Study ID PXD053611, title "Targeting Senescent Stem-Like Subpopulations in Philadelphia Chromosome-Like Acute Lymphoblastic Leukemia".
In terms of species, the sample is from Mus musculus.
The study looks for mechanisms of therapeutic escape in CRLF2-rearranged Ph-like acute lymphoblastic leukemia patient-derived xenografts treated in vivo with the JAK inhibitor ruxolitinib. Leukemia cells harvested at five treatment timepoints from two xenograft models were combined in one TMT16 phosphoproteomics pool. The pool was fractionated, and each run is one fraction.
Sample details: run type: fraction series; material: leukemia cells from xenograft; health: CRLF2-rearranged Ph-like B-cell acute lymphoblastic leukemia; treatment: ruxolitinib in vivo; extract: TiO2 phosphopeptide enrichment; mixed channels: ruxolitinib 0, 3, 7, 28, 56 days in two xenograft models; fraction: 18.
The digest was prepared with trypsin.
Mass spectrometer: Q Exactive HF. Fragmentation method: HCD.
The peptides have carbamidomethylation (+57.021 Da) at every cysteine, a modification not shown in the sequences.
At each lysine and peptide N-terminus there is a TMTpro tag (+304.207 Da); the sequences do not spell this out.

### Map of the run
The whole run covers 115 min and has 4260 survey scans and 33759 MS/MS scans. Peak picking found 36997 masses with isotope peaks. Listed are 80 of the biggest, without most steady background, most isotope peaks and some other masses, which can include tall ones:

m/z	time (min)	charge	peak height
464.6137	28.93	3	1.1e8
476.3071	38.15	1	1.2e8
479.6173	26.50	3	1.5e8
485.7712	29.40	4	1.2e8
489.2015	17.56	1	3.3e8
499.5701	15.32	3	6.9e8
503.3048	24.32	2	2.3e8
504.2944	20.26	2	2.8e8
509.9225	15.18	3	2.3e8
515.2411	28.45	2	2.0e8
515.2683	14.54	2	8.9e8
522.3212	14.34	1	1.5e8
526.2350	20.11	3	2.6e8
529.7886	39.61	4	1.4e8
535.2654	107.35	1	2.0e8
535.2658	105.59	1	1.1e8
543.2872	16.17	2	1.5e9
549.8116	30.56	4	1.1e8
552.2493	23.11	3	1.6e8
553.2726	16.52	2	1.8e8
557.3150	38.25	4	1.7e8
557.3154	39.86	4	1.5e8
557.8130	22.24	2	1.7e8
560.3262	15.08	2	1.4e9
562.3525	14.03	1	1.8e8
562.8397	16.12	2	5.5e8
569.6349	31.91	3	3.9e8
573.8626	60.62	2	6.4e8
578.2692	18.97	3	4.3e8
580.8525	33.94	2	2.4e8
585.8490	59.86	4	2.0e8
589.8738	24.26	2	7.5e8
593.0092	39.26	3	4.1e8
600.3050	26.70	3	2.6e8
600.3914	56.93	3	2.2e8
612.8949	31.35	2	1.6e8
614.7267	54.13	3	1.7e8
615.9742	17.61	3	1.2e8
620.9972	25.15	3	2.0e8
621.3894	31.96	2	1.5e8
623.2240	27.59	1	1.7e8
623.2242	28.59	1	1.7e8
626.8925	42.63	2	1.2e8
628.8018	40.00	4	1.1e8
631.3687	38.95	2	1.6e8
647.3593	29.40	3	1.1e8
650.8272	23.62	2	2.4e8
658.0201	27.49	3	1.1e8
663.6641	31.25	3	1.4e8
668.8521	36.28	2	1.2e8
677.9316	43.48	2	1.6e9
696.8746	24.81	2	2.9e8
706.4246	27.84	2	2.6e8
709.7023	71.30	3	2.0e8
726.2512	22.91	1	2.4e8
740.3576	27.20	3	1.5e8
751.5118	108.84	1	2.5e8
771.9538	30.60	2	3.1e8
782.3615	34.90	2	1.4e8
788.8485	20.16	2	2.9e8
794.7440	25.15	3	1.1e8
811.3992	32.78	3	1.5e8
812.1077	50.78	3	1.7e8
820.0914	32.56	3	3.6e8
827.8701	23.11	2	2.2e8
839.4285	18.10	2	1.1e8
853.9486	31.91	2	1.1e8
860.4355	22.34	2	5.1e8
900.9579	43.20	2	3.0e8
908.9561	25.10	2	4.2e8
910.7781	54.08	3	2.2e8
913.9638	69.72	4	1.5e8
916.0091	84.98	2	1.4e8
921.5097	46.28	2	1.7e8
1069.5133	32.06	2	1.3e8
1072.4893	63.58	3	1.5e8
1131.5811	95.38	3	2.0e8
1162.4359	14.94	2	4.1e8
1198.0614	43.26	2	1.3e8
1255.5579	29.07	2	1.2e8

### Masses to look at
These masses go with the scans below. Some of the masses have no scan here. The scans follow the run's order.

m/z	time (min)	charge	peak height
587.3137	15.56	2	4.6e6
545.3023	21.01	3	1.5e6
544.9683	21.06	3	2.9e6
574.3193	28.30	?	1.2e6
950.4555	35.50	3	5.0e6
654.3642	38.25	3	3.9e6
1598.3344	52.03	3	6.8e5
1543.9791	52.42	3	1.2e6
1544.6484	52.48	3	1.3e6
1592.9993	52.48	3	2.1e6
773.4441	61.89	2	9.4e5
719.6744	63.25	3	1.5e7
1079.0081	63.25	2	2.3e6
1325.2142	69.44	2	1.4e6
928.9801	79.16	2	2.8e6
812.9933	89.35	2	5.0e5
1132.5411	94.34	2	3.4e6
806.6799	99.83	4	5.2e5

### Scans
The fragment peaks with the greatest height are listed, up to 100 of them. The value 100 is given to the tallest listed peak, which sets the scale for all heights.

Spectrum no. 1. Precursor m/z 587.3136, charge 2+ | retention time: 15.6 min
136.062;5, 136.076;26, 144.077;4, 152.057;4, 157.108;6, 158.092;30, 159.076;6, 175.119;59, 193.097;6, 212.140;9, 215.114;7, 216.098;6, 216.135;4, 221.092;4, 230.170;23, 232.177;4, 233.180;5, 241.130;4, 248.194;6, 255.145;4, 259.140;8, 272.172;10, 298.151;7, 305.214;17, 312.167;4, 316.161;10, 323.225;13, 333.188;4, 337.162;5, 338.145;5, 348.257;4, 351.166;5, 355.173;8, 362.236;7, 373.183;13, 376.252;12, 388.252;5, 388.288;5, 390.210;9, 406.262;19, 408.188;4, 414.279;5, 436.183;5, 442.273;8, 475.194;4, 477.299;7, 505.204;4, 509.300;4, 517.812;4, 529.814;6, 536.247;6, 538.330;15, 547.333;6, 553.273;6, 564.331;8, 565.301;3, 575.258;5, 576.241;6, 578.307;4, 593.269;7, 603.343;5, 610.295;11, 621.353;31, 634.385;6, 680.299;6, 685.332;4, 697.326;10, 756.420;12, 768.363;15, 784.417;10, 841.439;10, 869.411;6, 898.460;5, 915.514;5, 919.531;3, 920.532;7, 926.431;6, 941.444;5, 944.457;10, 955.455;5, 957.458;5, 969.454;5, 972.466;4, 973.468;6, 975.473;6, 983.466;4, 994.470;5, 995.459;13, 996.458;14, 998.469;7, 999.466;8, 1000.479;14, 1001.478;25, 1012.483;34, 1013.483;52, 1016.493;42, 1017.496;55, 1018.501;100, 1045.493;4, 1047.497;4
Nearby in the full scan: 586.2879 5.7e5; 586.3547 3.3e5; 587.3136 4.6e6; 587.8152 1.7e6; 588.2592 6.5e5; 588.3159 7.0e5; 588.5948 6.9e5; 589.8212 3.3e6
Peptide call: TASGYGGTR (confidence 99%)
Peak annotations:
  175.12 y1
  333.19 y3
  390.21 y4
  553.27 y5
  610.30 y6
  697.33 y7
  768.36 y8
  406.26 b1
  477.30 b2
  564.33 b3
  621.35 b4
  784.42 b5
  841.44 b6
  898.46 b7
  157.11 y1-H2O
  158.09 y1-NH3
  259.14 y2-NH3
  316.16 y3-NH3
  373.18 y4-NH3
  536.25 y5-NH3
  593.27 y6-NH3
  680.30 y7-NH3
  603.34 b4-H2O
  756.42 a5
  578.31 precursor-H2O++
  216.10 int. ASG
  136.08 Y immonium
  305.21 cleaved tag

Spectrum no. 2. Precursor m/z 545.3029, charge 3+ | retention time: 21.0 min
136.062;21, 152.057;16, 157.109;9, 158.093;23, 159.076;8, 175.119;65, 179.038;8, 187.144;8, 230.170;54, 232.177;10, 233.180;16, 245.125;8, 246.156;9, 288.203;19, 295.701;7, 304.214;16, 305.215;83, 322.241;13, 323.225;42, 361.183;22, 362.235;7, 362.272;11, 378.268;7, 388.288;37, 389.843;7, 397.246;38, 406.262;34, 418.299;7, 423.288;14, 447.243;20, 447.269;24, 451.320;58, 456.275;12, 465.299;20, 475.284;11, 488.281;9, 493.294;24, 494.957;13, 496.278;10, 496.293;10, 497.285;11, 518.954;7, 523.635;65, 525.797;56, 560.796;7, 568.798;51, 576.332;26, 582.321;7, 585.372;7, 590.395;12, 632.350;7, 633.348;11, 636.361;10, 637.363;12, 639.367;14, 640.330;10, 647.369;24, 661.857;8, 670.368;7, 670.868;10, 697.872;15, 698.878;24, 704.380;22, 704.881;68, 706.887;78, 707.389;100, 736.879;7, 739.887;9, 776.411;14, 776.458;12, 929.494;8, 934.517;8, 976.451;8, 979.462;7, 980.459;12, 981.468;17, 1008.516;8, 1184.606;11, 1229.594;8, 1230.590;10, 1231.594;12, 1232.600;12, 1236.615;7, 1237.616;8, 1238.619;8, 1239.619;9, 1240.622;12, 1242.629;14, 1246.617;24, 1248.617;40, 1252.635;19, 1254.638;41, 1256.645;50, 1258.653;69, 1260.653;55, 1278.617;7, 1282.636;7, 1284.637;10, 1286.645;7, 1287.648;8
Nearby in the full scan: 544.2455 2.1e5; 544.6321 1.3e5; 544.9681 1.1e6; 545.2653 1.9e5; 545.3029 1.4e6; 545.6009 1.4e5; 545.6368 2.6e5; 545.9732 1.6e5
Peptide call: TSM[+15.9949]AEGERK at M+1 (confidence 80%)
Peak annotations:
  451.32 y1
  304.21 y2++
  397.25 y4++
  497.29 y6++
  406.26 b1
  493.29 b2
  640.33 b3
  590.40 y2-NH3
  295.70 y2-NH3++
  776.46 y4-NH3
  488.28 y6-H2O++
  475.28 b2-H2O
  576.33 b3-CH4SO
  647.37 b4-CH4SO
  776.41 b5-CH4SO
  378.27 a1
  465.30 a2
  523.64 precursor-CH4SO+++
  305.22 cleaved tag

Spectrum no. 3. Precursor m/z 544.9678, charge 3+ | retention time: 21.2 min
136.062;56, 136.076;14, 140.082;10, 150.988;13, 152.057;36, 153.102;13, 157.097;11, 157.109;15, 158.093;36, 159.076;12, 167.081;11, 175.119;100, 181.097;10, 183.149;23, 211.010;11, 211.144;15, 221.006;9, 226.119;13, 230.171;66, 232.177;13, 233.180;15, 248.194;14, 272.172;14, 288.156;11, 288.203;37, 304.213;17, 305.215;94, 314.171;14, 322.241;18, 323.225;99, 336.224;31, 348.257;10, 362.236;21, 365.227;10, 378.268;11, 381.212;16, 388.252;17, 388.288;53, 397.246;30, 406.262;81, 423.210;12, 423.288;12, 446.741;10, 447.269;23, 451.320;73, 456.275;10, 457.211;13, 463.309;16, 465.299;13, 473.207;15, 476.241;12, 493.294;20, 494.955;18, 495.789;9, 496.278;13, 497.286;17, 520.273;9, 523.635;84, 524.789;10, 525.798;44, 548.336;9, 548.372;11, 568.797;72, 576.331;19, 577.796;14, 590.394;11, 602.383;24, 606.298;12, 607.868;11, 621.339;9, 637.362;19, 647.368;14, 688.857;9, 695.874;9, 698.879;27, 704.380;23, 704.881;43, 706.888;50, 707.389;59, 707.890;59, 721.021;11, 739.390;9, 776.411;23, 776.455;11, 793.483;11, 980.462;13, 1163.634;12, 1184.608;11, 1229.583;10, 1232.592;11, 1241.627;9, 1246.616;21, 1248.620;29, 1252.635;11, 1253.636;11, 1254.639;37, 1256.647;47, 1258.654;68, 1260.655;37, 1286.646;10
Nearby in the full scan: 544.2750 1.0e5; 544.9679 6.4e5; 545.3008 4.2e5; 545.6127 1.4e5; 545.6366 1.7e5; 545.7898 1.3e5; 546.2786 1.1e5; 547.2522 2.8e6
Peptide call: TSM[+15.9949]AEGERK (confidence 80%)
Peak annotations:
  451.32 y1
  304.21 y2++
  793.48 y4
  397.25 y4++
  497.29 y6++
  406.26 b1
  493.29 b2
  590.39 y2-NH3
  776.46 y4-NH3
  1163.63 y8-CH4SO
  576.33 b3-CH4SO
  647.37 b4-CH4SO
  776.41 b5-CH4SO
  378.27 a1
  465.30 a2
  523.64 precursor-CH4SO+++
  305.22 cleaved tag

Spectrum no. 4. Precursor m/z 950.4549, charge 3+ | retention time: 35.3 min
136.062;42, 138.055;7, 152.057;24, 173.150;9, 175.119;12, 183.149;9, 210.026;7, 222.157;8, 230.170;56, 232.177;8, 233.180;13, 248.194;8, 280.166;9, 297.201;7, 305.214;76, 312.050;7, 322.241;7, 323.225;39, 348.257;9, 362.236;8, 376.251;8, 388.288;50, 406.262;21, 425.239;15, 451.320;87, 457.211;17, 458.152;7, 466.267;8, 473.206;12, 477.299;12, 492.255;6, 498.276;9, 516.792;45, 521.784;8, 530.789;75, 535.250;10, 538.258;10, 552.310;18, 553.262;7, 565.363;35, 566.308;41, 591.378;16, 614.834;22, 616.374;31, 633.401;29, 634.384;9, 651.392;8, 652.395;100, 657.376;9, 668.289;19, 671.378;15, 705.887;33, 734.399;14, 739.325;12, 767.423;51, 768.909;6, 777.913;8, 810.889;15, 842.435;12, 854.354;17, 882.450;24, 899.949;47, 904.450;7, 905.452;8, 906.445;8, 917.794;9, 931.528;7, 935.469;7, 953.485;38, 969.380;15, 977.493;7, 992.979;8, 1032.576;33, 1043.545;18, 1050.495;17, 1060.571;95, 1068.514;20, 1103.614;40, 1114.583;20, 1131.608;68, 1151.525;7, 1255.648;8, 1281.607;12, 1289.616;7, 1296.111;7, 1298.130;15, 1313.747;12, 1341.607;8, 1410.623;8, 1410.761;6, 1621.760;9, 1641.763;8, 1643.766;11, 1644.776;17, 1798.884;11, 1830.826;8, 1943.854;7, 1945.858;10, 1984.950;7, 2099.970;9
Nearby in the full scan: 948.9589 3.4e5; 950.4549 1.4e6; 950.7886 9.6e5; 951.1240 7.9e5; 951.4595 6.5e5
Peptide call: TARPNSEAPLS[+79.9663]GSEDADDSNK (confidence 99%)
Peak annotations:
  451.32 y1
  565.36 y2
  652.40 y3
  767.42 y4
  882.45 y5
  953.49 y6
  1068.51 y7
  1341.61 y10
  406.26 b1
  477.30 b2
  633.40 b3
  931.53 b6
  466.27 b6++
  1060.57 b7
  530.79 b7++
  1131.61 b8
  566.31 b8++
  614.83 b9++
  671.38 b10++
  634.38 y3-H2O
  935.47 y6-H2O
  1050.50 y7-H2O
  1410.62 y11-H3PO4
  810.89 y13-H3PO4++
  616.37 b3-NH3
  1043.55 b7-NH3
  521.78 b7-H2O++
  1114.58 b8-NH3
  1410.76 b11-H3PO4
  705.89 b11-H3PO4++
  734.40 b12-H3PO4++
  777.91 b13-H3PO4++
  842.44 b14-H3PO4++
  1798.88 b15-H3PO4
  899.95 b15-H3PO4++
  1984.95 b17-H3PO4
  992.98 b17-H3PO4++
  2099.97 b18-H3PO4
  1032.58 a7
  1103.61 a8
  917.79 precursor-H3PO4+++
  305.21 cleaved tag

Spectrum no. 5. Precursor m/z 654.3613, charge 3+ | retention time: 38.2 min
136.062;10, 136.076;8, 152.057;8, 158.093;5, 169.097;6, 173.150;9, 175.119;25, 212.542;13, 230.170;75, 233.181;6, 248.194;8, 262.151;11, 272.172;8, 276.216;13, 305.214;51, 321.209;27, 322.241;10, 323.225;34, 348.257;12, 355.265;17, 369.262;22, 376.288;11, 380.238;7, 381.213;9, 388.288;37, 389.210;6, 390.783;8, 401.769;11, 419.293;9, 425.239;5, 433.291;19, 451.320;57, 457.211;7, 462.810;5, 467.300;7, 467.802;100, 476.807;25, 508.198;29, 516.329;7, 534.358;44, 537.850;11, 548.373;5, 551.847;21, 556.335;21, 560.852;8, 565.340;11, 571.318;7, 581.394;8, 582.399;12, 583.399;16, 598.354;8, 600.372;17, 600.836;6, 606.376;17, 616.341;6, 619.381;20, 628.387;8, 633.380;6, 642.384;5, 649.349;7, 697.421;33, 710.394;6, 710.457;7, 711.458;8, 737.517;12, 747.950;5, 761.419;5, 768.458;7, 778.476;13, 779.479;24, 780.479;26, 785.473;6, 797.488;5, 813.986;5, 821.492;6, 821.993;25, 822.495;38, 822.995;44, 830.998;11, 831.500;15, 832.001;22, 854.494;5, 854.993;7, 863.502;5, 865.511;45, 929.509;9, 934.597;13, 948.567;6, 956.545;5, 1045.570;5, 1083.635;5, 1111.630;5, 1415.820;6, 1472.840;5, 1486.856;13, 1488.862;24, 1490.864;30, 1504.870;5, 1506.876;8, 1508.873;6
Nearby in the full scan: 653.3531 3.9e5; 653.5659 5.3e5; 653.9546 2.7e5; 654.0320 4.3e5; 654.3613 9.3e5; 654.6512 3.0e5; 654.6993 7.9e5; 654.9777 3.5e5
Peptide call: KQS[+79.9663]PAYM[+15.9949]K (confidence 99%)
Peak annotations:
  451.32 y1
  598.35 y2
  761.42 y3
  381.21 y3++
  929.51 y5
  737.52 b1
  369.26 b1++
  433.29 b2++
  600.84 b5++
  534.36 y2-CH4SO
  697.42 y3-CH4SO
  768.46 y4-CH4SO
  865.51 y5-CH4SO
  934.60 b3-H3PO4
  467.80 b3-H3PO4++
  516.33 b4-H3PO4++
  551.85 b5-H3PO4++
  633.38 b6-H3PO4++
  136.08 Y immonium
  305.21 cleaved tag

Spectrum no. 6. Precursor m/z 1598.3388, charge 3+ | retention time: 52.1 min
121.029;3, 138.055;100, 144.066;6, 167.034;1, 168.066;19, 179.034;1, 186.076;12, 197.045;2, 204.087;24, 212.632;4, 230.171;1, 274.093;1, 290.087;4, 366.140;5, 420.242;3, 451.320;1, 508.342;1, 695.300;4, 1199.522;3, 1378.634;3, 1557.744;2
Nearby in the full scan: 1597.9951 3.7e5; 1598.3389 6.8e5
Peptide call: unidentified

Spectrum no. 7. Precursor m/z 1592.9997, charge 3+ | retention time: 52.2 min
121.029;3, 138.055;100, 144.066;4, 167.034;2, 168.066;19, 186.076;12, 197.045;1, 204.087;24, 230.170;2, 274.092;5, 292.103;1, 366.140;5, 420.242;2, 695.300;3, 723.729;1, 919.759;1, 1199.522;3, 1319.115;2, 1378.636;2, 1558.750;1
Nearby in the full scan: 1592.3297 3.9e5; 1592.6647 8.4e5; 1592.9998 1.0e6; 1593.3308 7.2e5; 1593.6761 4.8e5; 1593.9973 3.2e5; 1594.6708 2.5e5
Peptide call: unidentified

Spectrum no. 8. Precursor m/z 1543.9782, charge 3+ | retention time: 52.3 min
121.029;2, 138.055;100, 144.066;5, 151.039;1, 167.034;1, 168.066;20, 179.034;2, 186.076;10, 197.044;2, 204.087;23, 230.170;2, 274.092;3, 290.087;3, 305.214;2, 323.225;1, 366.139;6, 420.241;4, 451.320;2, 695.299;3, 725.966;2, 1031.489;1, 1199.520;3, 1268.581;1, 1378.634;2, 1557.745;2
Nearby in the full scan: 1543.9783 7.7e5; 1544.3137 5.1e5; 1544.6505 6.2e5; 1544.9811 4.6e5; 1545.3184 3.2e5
Peptide call: unknown

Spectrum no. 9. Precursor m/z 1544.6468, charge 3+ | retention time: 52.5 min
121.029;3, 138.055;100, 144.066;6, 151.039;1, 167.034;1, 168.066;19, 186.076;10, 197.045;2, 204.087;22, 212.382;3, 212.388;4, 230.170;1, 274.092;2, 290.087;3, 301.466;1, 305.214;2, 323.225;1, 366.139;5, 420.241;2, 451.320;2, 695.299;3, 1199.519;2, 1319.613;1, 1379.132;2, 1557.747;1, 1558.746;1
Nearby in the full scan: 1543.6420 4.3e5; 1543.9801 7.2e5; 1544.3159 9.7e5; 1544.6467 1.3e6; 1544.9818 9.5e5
Peptide call: not identified

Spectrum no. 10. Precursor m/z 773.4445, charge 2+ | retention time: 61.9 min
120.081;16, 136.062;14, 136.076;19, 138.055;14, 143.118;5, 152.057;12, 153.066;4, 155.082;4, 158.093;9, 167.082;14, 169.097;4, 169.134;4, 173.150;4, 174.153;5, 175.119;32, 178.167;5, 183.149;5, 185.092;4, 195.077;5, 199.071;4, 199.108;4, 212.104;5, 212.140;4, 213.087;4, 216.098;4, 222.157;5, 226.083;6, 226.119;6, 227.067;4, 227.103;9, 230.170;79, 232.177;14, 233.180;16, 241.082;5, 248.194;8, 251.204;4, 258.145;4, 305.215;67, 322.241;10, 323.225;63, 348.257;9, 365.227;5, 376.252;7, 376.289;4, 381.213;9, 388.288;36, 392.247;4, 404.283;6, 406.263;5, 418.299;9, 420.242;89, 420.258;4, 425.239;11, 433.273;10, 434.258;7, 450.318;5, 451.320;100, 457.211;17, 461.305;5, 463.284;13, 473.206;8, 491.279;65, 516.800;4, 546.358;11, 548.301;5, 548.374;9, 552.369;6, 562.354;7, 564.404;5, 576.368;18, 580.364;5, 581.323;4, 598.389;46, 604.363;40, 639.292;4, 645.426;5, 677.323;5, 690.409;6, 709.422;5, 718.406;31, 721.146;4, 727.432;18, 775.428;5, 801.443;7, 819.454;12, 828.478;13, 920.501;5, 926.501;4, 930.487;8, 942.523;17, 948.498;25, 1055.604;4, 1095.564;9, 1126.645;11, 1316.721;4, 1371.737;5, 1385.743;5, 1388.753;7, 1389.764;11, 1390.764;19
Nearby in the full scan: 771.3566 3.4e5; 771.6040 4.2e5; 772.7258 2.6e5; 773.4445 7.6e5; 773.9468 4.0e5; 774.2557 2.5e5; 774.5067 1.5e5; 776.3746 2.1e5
Peptide call: DAINTEFK (confidence 99%)
Peak annotations:
  451.32 y1
  598.39 y2
  727.43 y3
  828.48 y4
  942.52 y5
  1055.60 y6
  1126.65 y7
  420.24 b1
  491.28 b2
  604.36 b3
  718.41 b4
  819.45 b5
  948.50 b6
  1095.56 b7
  709.42 y3-H2O
  801.44 b5-H2O
  930.49 b6-H2O
  392.25 a1
  463.28 a2
  576.37 a3
  690.41 a4
  920.50 a6
  216.10 int. NT
  120.08 F immonium
  305.22 cleaved tag

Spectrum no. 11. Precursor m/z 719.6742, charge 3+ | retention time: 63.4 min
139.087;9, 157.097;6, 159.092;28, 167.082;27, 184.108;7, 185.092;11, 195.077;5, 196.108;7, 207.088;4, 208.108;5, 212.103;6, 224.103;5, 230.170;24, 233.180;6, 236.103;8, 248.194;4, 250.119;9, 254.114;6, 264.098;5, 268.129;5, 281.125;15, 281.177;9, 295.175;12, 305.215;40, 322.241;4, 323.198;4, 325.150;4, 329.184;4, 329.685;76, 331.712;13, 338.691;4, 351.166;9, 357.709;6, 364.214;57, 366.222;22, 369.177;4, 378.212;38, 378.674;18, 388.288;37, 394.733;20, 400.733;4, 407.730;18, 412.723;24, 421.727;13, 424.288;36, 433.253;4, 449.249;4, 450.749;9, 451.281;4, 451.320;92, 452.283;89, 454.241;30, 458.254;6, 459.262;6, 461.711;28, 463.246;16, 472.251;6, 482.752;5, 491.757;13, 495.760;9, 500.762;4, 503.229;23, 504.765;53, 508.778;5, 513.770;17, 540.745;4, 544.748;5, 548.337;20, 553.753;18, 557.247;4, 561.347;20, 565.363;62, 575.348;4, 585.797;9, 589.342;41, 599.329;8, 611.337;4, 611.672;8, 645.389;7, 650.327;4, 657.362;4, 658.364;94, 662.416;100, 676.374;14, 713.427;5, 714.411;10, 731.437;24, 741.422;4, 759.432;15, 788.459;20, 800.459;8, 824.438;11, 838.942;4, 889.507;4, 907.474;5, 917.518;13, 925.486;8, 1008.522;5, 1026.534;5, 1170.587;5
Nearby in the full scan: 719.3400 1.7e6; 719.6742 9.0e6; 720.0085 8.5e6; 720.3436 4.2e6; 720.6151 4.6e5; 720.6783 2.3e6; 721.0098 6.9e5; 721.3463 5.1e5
Peptide call: FHS[+79.9663]PSTTWS[+79.9663]PNK (confidence 95%)
Peak annotations:
  451.32 y1
  565.36 y2
  662.42 y3
  331.71 y3++
  452.28 b1
  589.34 b2
  295.18 b2++
  378.67 b3++
  548.34 y2-NH3
  645.39 y3-NH3
  323.20 y3-NH3++
  731.44 y4-H3PO4
  366.22 y4-H3PO4++
  917.52 y5-H3PO4
  459.26 y5-H3PO4++
  658.36 b3-H3PO4
  329.69 b3-H3PO4++
  378.21 b4-H3PO4++
  421.73 b5-H3PO4++
  461.71 b5-H2O++
  472.25 b6-H3PO4++
  424.29 a1
  561.35 a2
  157.10 int. PS-CO
  167.08 int. PS-H2O
  184.11 int. PN-CO
  185.09 int. PS
  212.10 int. PN
  159.09 W immonium
  305.22 cleaved tag

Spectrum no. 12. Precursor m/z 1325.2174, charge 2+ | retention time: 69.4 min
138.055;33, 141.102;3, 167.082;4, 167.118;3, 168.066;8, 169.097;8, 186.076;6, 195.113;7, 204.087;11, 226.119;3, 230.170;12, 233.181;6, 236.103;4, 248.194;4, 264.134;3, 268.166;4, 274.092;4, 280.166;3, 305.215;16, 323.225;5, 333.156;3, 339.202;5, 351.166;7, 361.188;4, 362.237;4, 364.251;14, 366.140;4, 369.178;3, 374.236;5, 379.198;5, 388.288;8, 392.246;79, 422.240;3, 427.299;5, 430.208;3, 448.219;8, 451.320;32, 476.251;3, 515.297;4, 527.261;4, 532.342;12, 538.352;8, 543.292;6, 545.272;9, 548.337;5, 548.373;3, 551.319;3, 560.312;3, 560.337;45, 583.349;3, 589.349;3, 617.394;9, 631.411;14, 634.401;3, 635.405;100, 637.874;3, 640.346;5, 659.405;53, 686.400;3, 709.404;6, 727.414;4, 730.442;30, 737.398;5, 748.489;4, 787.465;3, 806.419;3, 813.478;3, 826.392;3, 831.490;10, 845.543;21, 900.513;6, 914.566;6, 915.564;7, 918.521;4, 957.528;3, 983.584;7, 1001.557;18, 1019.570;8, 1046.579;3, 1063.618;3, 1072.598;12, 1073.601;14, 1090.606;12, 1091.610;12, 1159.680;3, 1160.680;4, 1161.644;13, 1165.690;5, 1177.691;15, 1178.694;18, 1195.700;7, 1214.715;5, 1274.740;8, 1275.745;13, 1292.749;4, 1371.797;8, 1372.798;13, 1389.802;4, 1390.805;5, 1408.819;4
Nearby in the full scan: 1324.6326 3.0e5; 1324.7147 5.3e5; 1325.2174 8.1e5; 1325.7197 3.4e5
Peptide call: no peptide assigned

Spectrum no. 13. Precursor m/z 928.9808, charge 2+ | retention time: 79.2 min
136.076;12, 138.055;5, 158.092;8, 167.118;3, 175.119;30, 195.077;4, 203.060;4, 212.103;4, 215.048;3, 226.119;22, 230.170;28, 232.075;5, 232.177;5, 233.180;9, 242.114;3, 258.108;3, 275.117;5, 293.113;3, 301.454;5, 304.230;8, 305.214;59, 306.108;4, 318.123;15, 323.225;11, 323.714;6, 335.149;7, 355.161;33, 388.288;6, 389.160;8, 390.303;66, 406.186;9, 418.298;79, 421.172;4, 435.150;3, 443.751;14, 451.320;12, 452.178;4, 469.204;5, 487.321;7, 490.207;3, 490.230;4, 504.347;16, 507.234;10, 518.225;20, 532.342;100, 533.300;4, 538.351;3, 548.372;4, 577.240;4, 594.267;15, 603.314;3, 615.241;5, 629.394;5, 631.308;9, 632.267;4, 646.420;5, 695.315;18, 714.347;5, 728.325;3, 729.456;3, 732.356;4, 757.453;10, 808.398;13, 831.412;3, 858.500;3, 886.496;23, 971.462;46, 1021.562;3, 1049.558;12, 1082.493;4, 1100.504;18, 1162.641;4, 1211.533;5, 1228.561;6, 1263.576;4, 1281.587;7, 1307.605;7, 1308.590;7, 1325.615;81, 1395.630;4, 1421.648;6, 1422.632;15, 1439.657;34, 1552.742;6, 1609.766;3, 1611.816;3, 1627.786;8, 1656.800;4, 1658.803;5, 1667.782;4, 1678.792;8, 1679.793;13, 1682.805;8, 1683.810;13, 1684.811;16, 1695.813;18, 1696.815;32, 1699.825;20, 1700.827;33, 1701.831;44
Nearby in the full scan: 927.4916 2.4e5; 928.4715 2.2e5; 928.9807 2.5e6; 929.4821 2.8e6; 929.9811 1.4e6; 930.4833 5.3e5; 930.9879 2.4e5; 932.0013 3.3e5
Peptide call: LNPQEYLTSTACR (confidence 99%)
Peak annotations:
  175.12 y1
  335.15 y2
  406.19 y3
  507.23 y4
  594.27 y5
  695.32 y6
  808.40 y7
  971.46 y8
  1100.50 y9
  1228.56 y10
  1325.62 y11
  1439.66 y12
  418.30 b1
  532.34 b2
  629.39 b3
  757.45 b4
  886.50 b5
  1049.56 b6
  1162.64 b7
  158.09 y1-NH3
  318.12 y2-NH3
  389.16 y3-NH3
  490.21 y4-NH3
  577.24 y5-NH3
  1082.49 y9-H2O
  1211.53 y10-NH3
  1307.61 y11-H2O
  1308.59 y11-NH3
  1421.65 y12-H2O
  1422.63 y12-NH3
  390.30 a1
  504.35 a2
  729.46 a4
  858.50 a5
  1021.56 a6
  212.10 int. NP
  226.12 int. PQ
  232.08 int. AC
  258.11 int. QE
  293.11 int. EY
  355.16 int. PQE
  421.17 int. QEY
  469.20 int. NPQE
  518.23 int. PQEY
  631.31 int. PQEYL
  732.36 int. PQEYLT
  136.08 Y immonium
  305.21 cleaved tag

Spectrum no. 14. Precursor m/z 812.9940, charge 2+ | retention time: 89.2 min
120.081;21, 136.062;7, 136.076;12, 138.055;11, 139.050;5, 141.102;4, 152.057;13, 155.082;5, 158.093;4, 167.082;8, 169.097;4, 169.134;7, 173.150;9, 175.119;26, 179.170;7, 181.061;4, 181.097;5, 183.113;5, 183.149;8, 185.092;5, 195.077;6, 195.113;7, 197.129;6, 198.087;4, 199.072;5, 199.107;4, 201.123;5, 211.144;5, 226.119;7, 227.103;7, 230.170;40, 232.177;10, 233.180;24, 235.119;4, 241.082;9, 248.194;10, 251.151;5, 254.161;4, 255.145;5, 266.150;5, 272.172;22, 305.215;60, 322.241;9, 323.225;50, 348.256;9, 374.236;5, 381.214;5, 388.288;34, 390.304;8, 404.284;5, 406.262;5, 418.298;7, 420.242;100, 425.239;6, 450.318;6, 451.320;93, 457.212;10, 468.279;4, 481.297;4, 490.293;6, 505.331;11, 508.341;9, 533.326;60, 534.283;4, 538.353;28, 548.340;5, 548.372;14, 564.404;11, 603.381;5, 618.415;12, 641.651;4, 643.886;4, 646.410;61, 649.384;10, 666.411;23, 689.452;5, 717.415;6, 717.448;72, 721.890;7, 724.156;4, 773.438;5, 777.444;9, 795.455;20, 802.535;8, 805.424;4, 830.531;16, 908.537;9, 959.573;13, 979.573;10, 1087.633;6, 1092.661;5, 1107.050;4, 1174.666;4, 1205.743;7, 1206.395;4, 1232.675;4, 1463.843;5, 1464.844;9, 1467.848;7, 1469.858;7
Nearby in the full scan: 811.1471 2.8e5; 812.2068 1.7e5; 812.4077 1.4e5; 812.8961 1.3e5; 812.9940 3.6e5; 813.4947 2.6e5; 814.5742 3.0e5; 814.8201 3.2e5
Peptide call: DLLALEQSK (confidence 99%)
Peak annotations:
  451.32 y1
  538.35 y2
  666.41 y3
  795.46 y4
  908.54 y5
  979.57 y6
  490.29 y6++
  1092.66 y7
  1205.74 y8
  603.38 y8++
  420.24 b1
  533.33 b2
  646.41 b3
  717.45 b4
  830.53 b5
  959.57 b6
  1087.63 b7
  1174.67 b8
  649.38 y3-NH3
  777.44 y4-H2O
  505.33 a2
  618.42 a3
  689.45 a4
  802.54 a5
  305.22 cleaved tag

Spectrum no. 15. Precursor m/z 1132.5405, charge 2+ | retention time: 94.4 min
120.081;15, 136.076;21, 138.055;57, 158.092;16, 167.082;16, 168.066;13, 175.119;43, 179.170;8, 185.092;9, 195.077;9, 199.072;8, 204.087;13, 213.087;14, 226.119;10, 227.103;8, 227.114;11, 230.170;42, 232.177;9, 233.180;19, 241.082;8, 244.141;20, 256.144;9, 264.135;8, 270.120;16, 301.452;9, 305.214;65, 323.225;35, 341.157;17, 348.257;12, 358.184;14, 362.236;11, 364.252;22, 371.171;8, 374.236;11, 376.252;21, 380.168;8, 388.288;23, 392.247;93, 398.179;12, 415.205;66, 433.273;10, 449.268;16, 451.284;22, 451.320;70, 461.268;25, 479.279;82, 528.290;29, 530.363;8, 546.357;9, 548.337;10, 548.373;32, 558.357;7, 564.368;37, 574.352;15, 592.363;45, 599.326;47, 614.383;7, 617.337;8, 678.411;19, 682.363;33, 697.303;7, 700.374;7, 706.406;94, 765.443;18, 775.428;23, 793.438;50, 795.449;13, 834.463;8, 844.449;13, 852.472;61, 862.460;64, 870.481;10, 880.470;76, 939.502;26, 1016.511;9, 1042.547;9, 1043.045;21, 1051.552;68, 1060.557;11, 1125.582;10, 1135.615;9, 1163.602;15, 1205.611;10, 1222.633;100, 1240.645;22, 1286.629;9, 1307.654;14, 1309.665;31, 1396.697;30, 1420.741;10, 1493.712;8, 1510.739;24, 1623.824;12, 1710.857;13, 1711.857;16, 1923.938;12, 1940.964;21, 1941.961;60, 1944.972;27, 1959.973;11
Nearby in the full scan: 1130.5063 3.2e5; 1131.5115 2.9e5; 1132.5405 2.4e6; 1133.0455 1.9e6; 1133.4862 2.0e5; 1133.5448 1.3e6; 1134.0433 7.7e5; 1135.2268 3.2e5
Peptide call: SSLNSSPWSGLM[+15.9949]ALGNS[+79.9663]R (confidence 99%)
Peak annotations:
  175.12 y1
  697.30 y6
  392.25 b1
  479.28 b2
  592.36 b3
  706.41 b4
  793.44 b5
  880.47 b6
  1163.60 b8
  1307.65 b10
  1420.74 b11
  158.09 y1-NH3
  244.14 y2-H3PO4
  358.18 y3-H3PO4
  415.21 y4-H3PO4
  528.29 y5-H3PO4
  599.33 y6-H3PO4
  1286.63 y12-H3PO4
  461.27 b2-H2O
  574.35 b3-H2O
  775.43 b5-H2O
  862.46 b6-H2O
  364.25 a1
  451.28 a2
  564.37 a3
  678.41 a4
  765.44 a5
  852.47 a6
  1135.62 a8
  371.17 int. SPW
  305.21 cleaved tag

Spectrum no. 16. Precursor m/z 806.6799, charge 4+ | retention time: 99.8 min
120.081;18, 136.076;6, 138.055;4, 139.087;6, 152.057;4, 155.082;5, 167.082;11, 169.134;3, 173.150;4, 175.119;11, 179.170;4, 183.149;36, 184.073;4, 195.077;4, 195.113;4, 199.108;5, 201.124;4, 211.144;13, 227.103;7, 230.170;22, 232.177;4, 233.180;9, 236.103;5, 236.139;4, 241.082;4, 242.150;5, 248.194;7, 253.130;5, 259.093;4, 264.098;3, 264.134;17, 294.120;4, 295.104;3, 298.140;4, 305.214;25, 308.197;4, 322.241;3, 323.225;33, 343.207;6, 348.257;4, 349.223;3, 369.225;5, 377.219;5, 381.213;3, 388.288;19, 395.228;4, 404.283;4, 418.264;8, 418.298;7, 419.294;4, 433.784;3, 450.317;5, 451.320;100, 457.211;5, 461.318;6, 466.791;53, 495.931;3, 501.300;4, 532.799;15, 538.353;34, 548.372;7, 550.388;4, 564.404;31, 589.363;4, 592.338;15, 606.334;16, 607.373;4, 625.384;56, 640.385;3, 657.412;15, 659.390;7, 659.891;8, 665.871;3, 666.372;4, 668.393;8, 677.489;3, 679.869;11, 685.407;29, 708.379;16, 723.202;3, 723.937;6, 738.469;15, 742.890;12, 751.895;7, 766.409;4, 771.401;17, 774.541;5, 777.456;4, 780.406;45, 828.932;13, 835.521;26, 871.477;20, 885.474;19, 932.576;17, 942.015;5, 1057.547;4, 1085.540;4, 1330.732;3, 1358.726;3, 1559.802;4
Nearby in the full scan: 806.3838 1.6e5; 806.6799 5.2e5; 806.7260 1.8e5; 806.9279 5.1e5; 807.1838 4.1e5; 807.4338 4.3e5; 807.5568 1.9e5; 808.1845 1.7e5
Peptide call: RSHPPANFFGSGPILQNS[+79.9663]PPLSSK (confidence 99%)
Peak annotations:
  451.32 y1
  538.35 y2
  625.38 y3
  738.47 y4
  835.52 y5
  418.26 y5++
  932.58 y6
  466.79 y6++
  461.32 b1
  685.41 b3
  343.21 b3++
  532.80 b7++
  606.33 b8++
  1358.73 b9
  679.87 b9++
  708.38 b10++
  751.90 b11++
  1559.80 b12
  780.41 b12++
  828.93 b13++
  885.47 b14++
  942.02 b15++
  607.37 y3-H2O
  501.30 y7-H3PO4++
  742.89 b11-H2O++
  771.40 b12-H2O++
  657.41 a3
  1330.73 a9
  155.08 int. GP
  183.15 int. PI-CO
  195.11 int. PP
  201.12 int. LS
  211.14 int. PI
  242.15 int. LQ
  308.20 int. PPL
  395.23 int. PPLS
  120.08 F immonium
  305.21 cleaved tag

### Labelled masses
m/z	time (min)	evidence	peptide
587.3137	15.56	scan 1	TASGYGGTR
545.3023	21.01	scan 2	TSM[+15.9949]AEGERK at M+1 (uncertain)
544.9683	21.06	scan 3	TSM[+15.9949]AEGERK (uncertain)
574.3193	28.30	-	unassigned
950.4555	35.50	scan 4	TARPNSEAPLS[+79.9663]GSEDADDSNK
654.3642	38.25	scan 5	KQS[+79.9663]PAYM[+15.9949]K
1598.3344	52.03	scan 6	unassigned
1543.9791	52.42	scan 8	unassigned
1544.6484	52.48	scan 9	unassigned
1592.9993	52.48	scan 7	unassigned
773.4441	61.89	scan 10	DAINTEFK
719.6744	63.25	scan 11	FHS[+79.9663]PSTTWS[+79.9663]PNK
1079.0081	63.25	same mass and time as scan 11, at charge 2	FHS[+79.9663]PSTTWS[+79.9663]PNK
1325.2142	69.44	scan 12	unassigned
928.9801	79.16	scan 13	LNPQEYLTSTACR
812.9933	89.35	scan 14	DLLALEQSK
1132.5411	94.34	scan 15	SSLNSSPWSGLM[+15.9949]ALGNS[+79.9663]R
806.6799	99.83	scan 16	RSHPPANFFGSGPILQNS[+79.9663]PPLSSK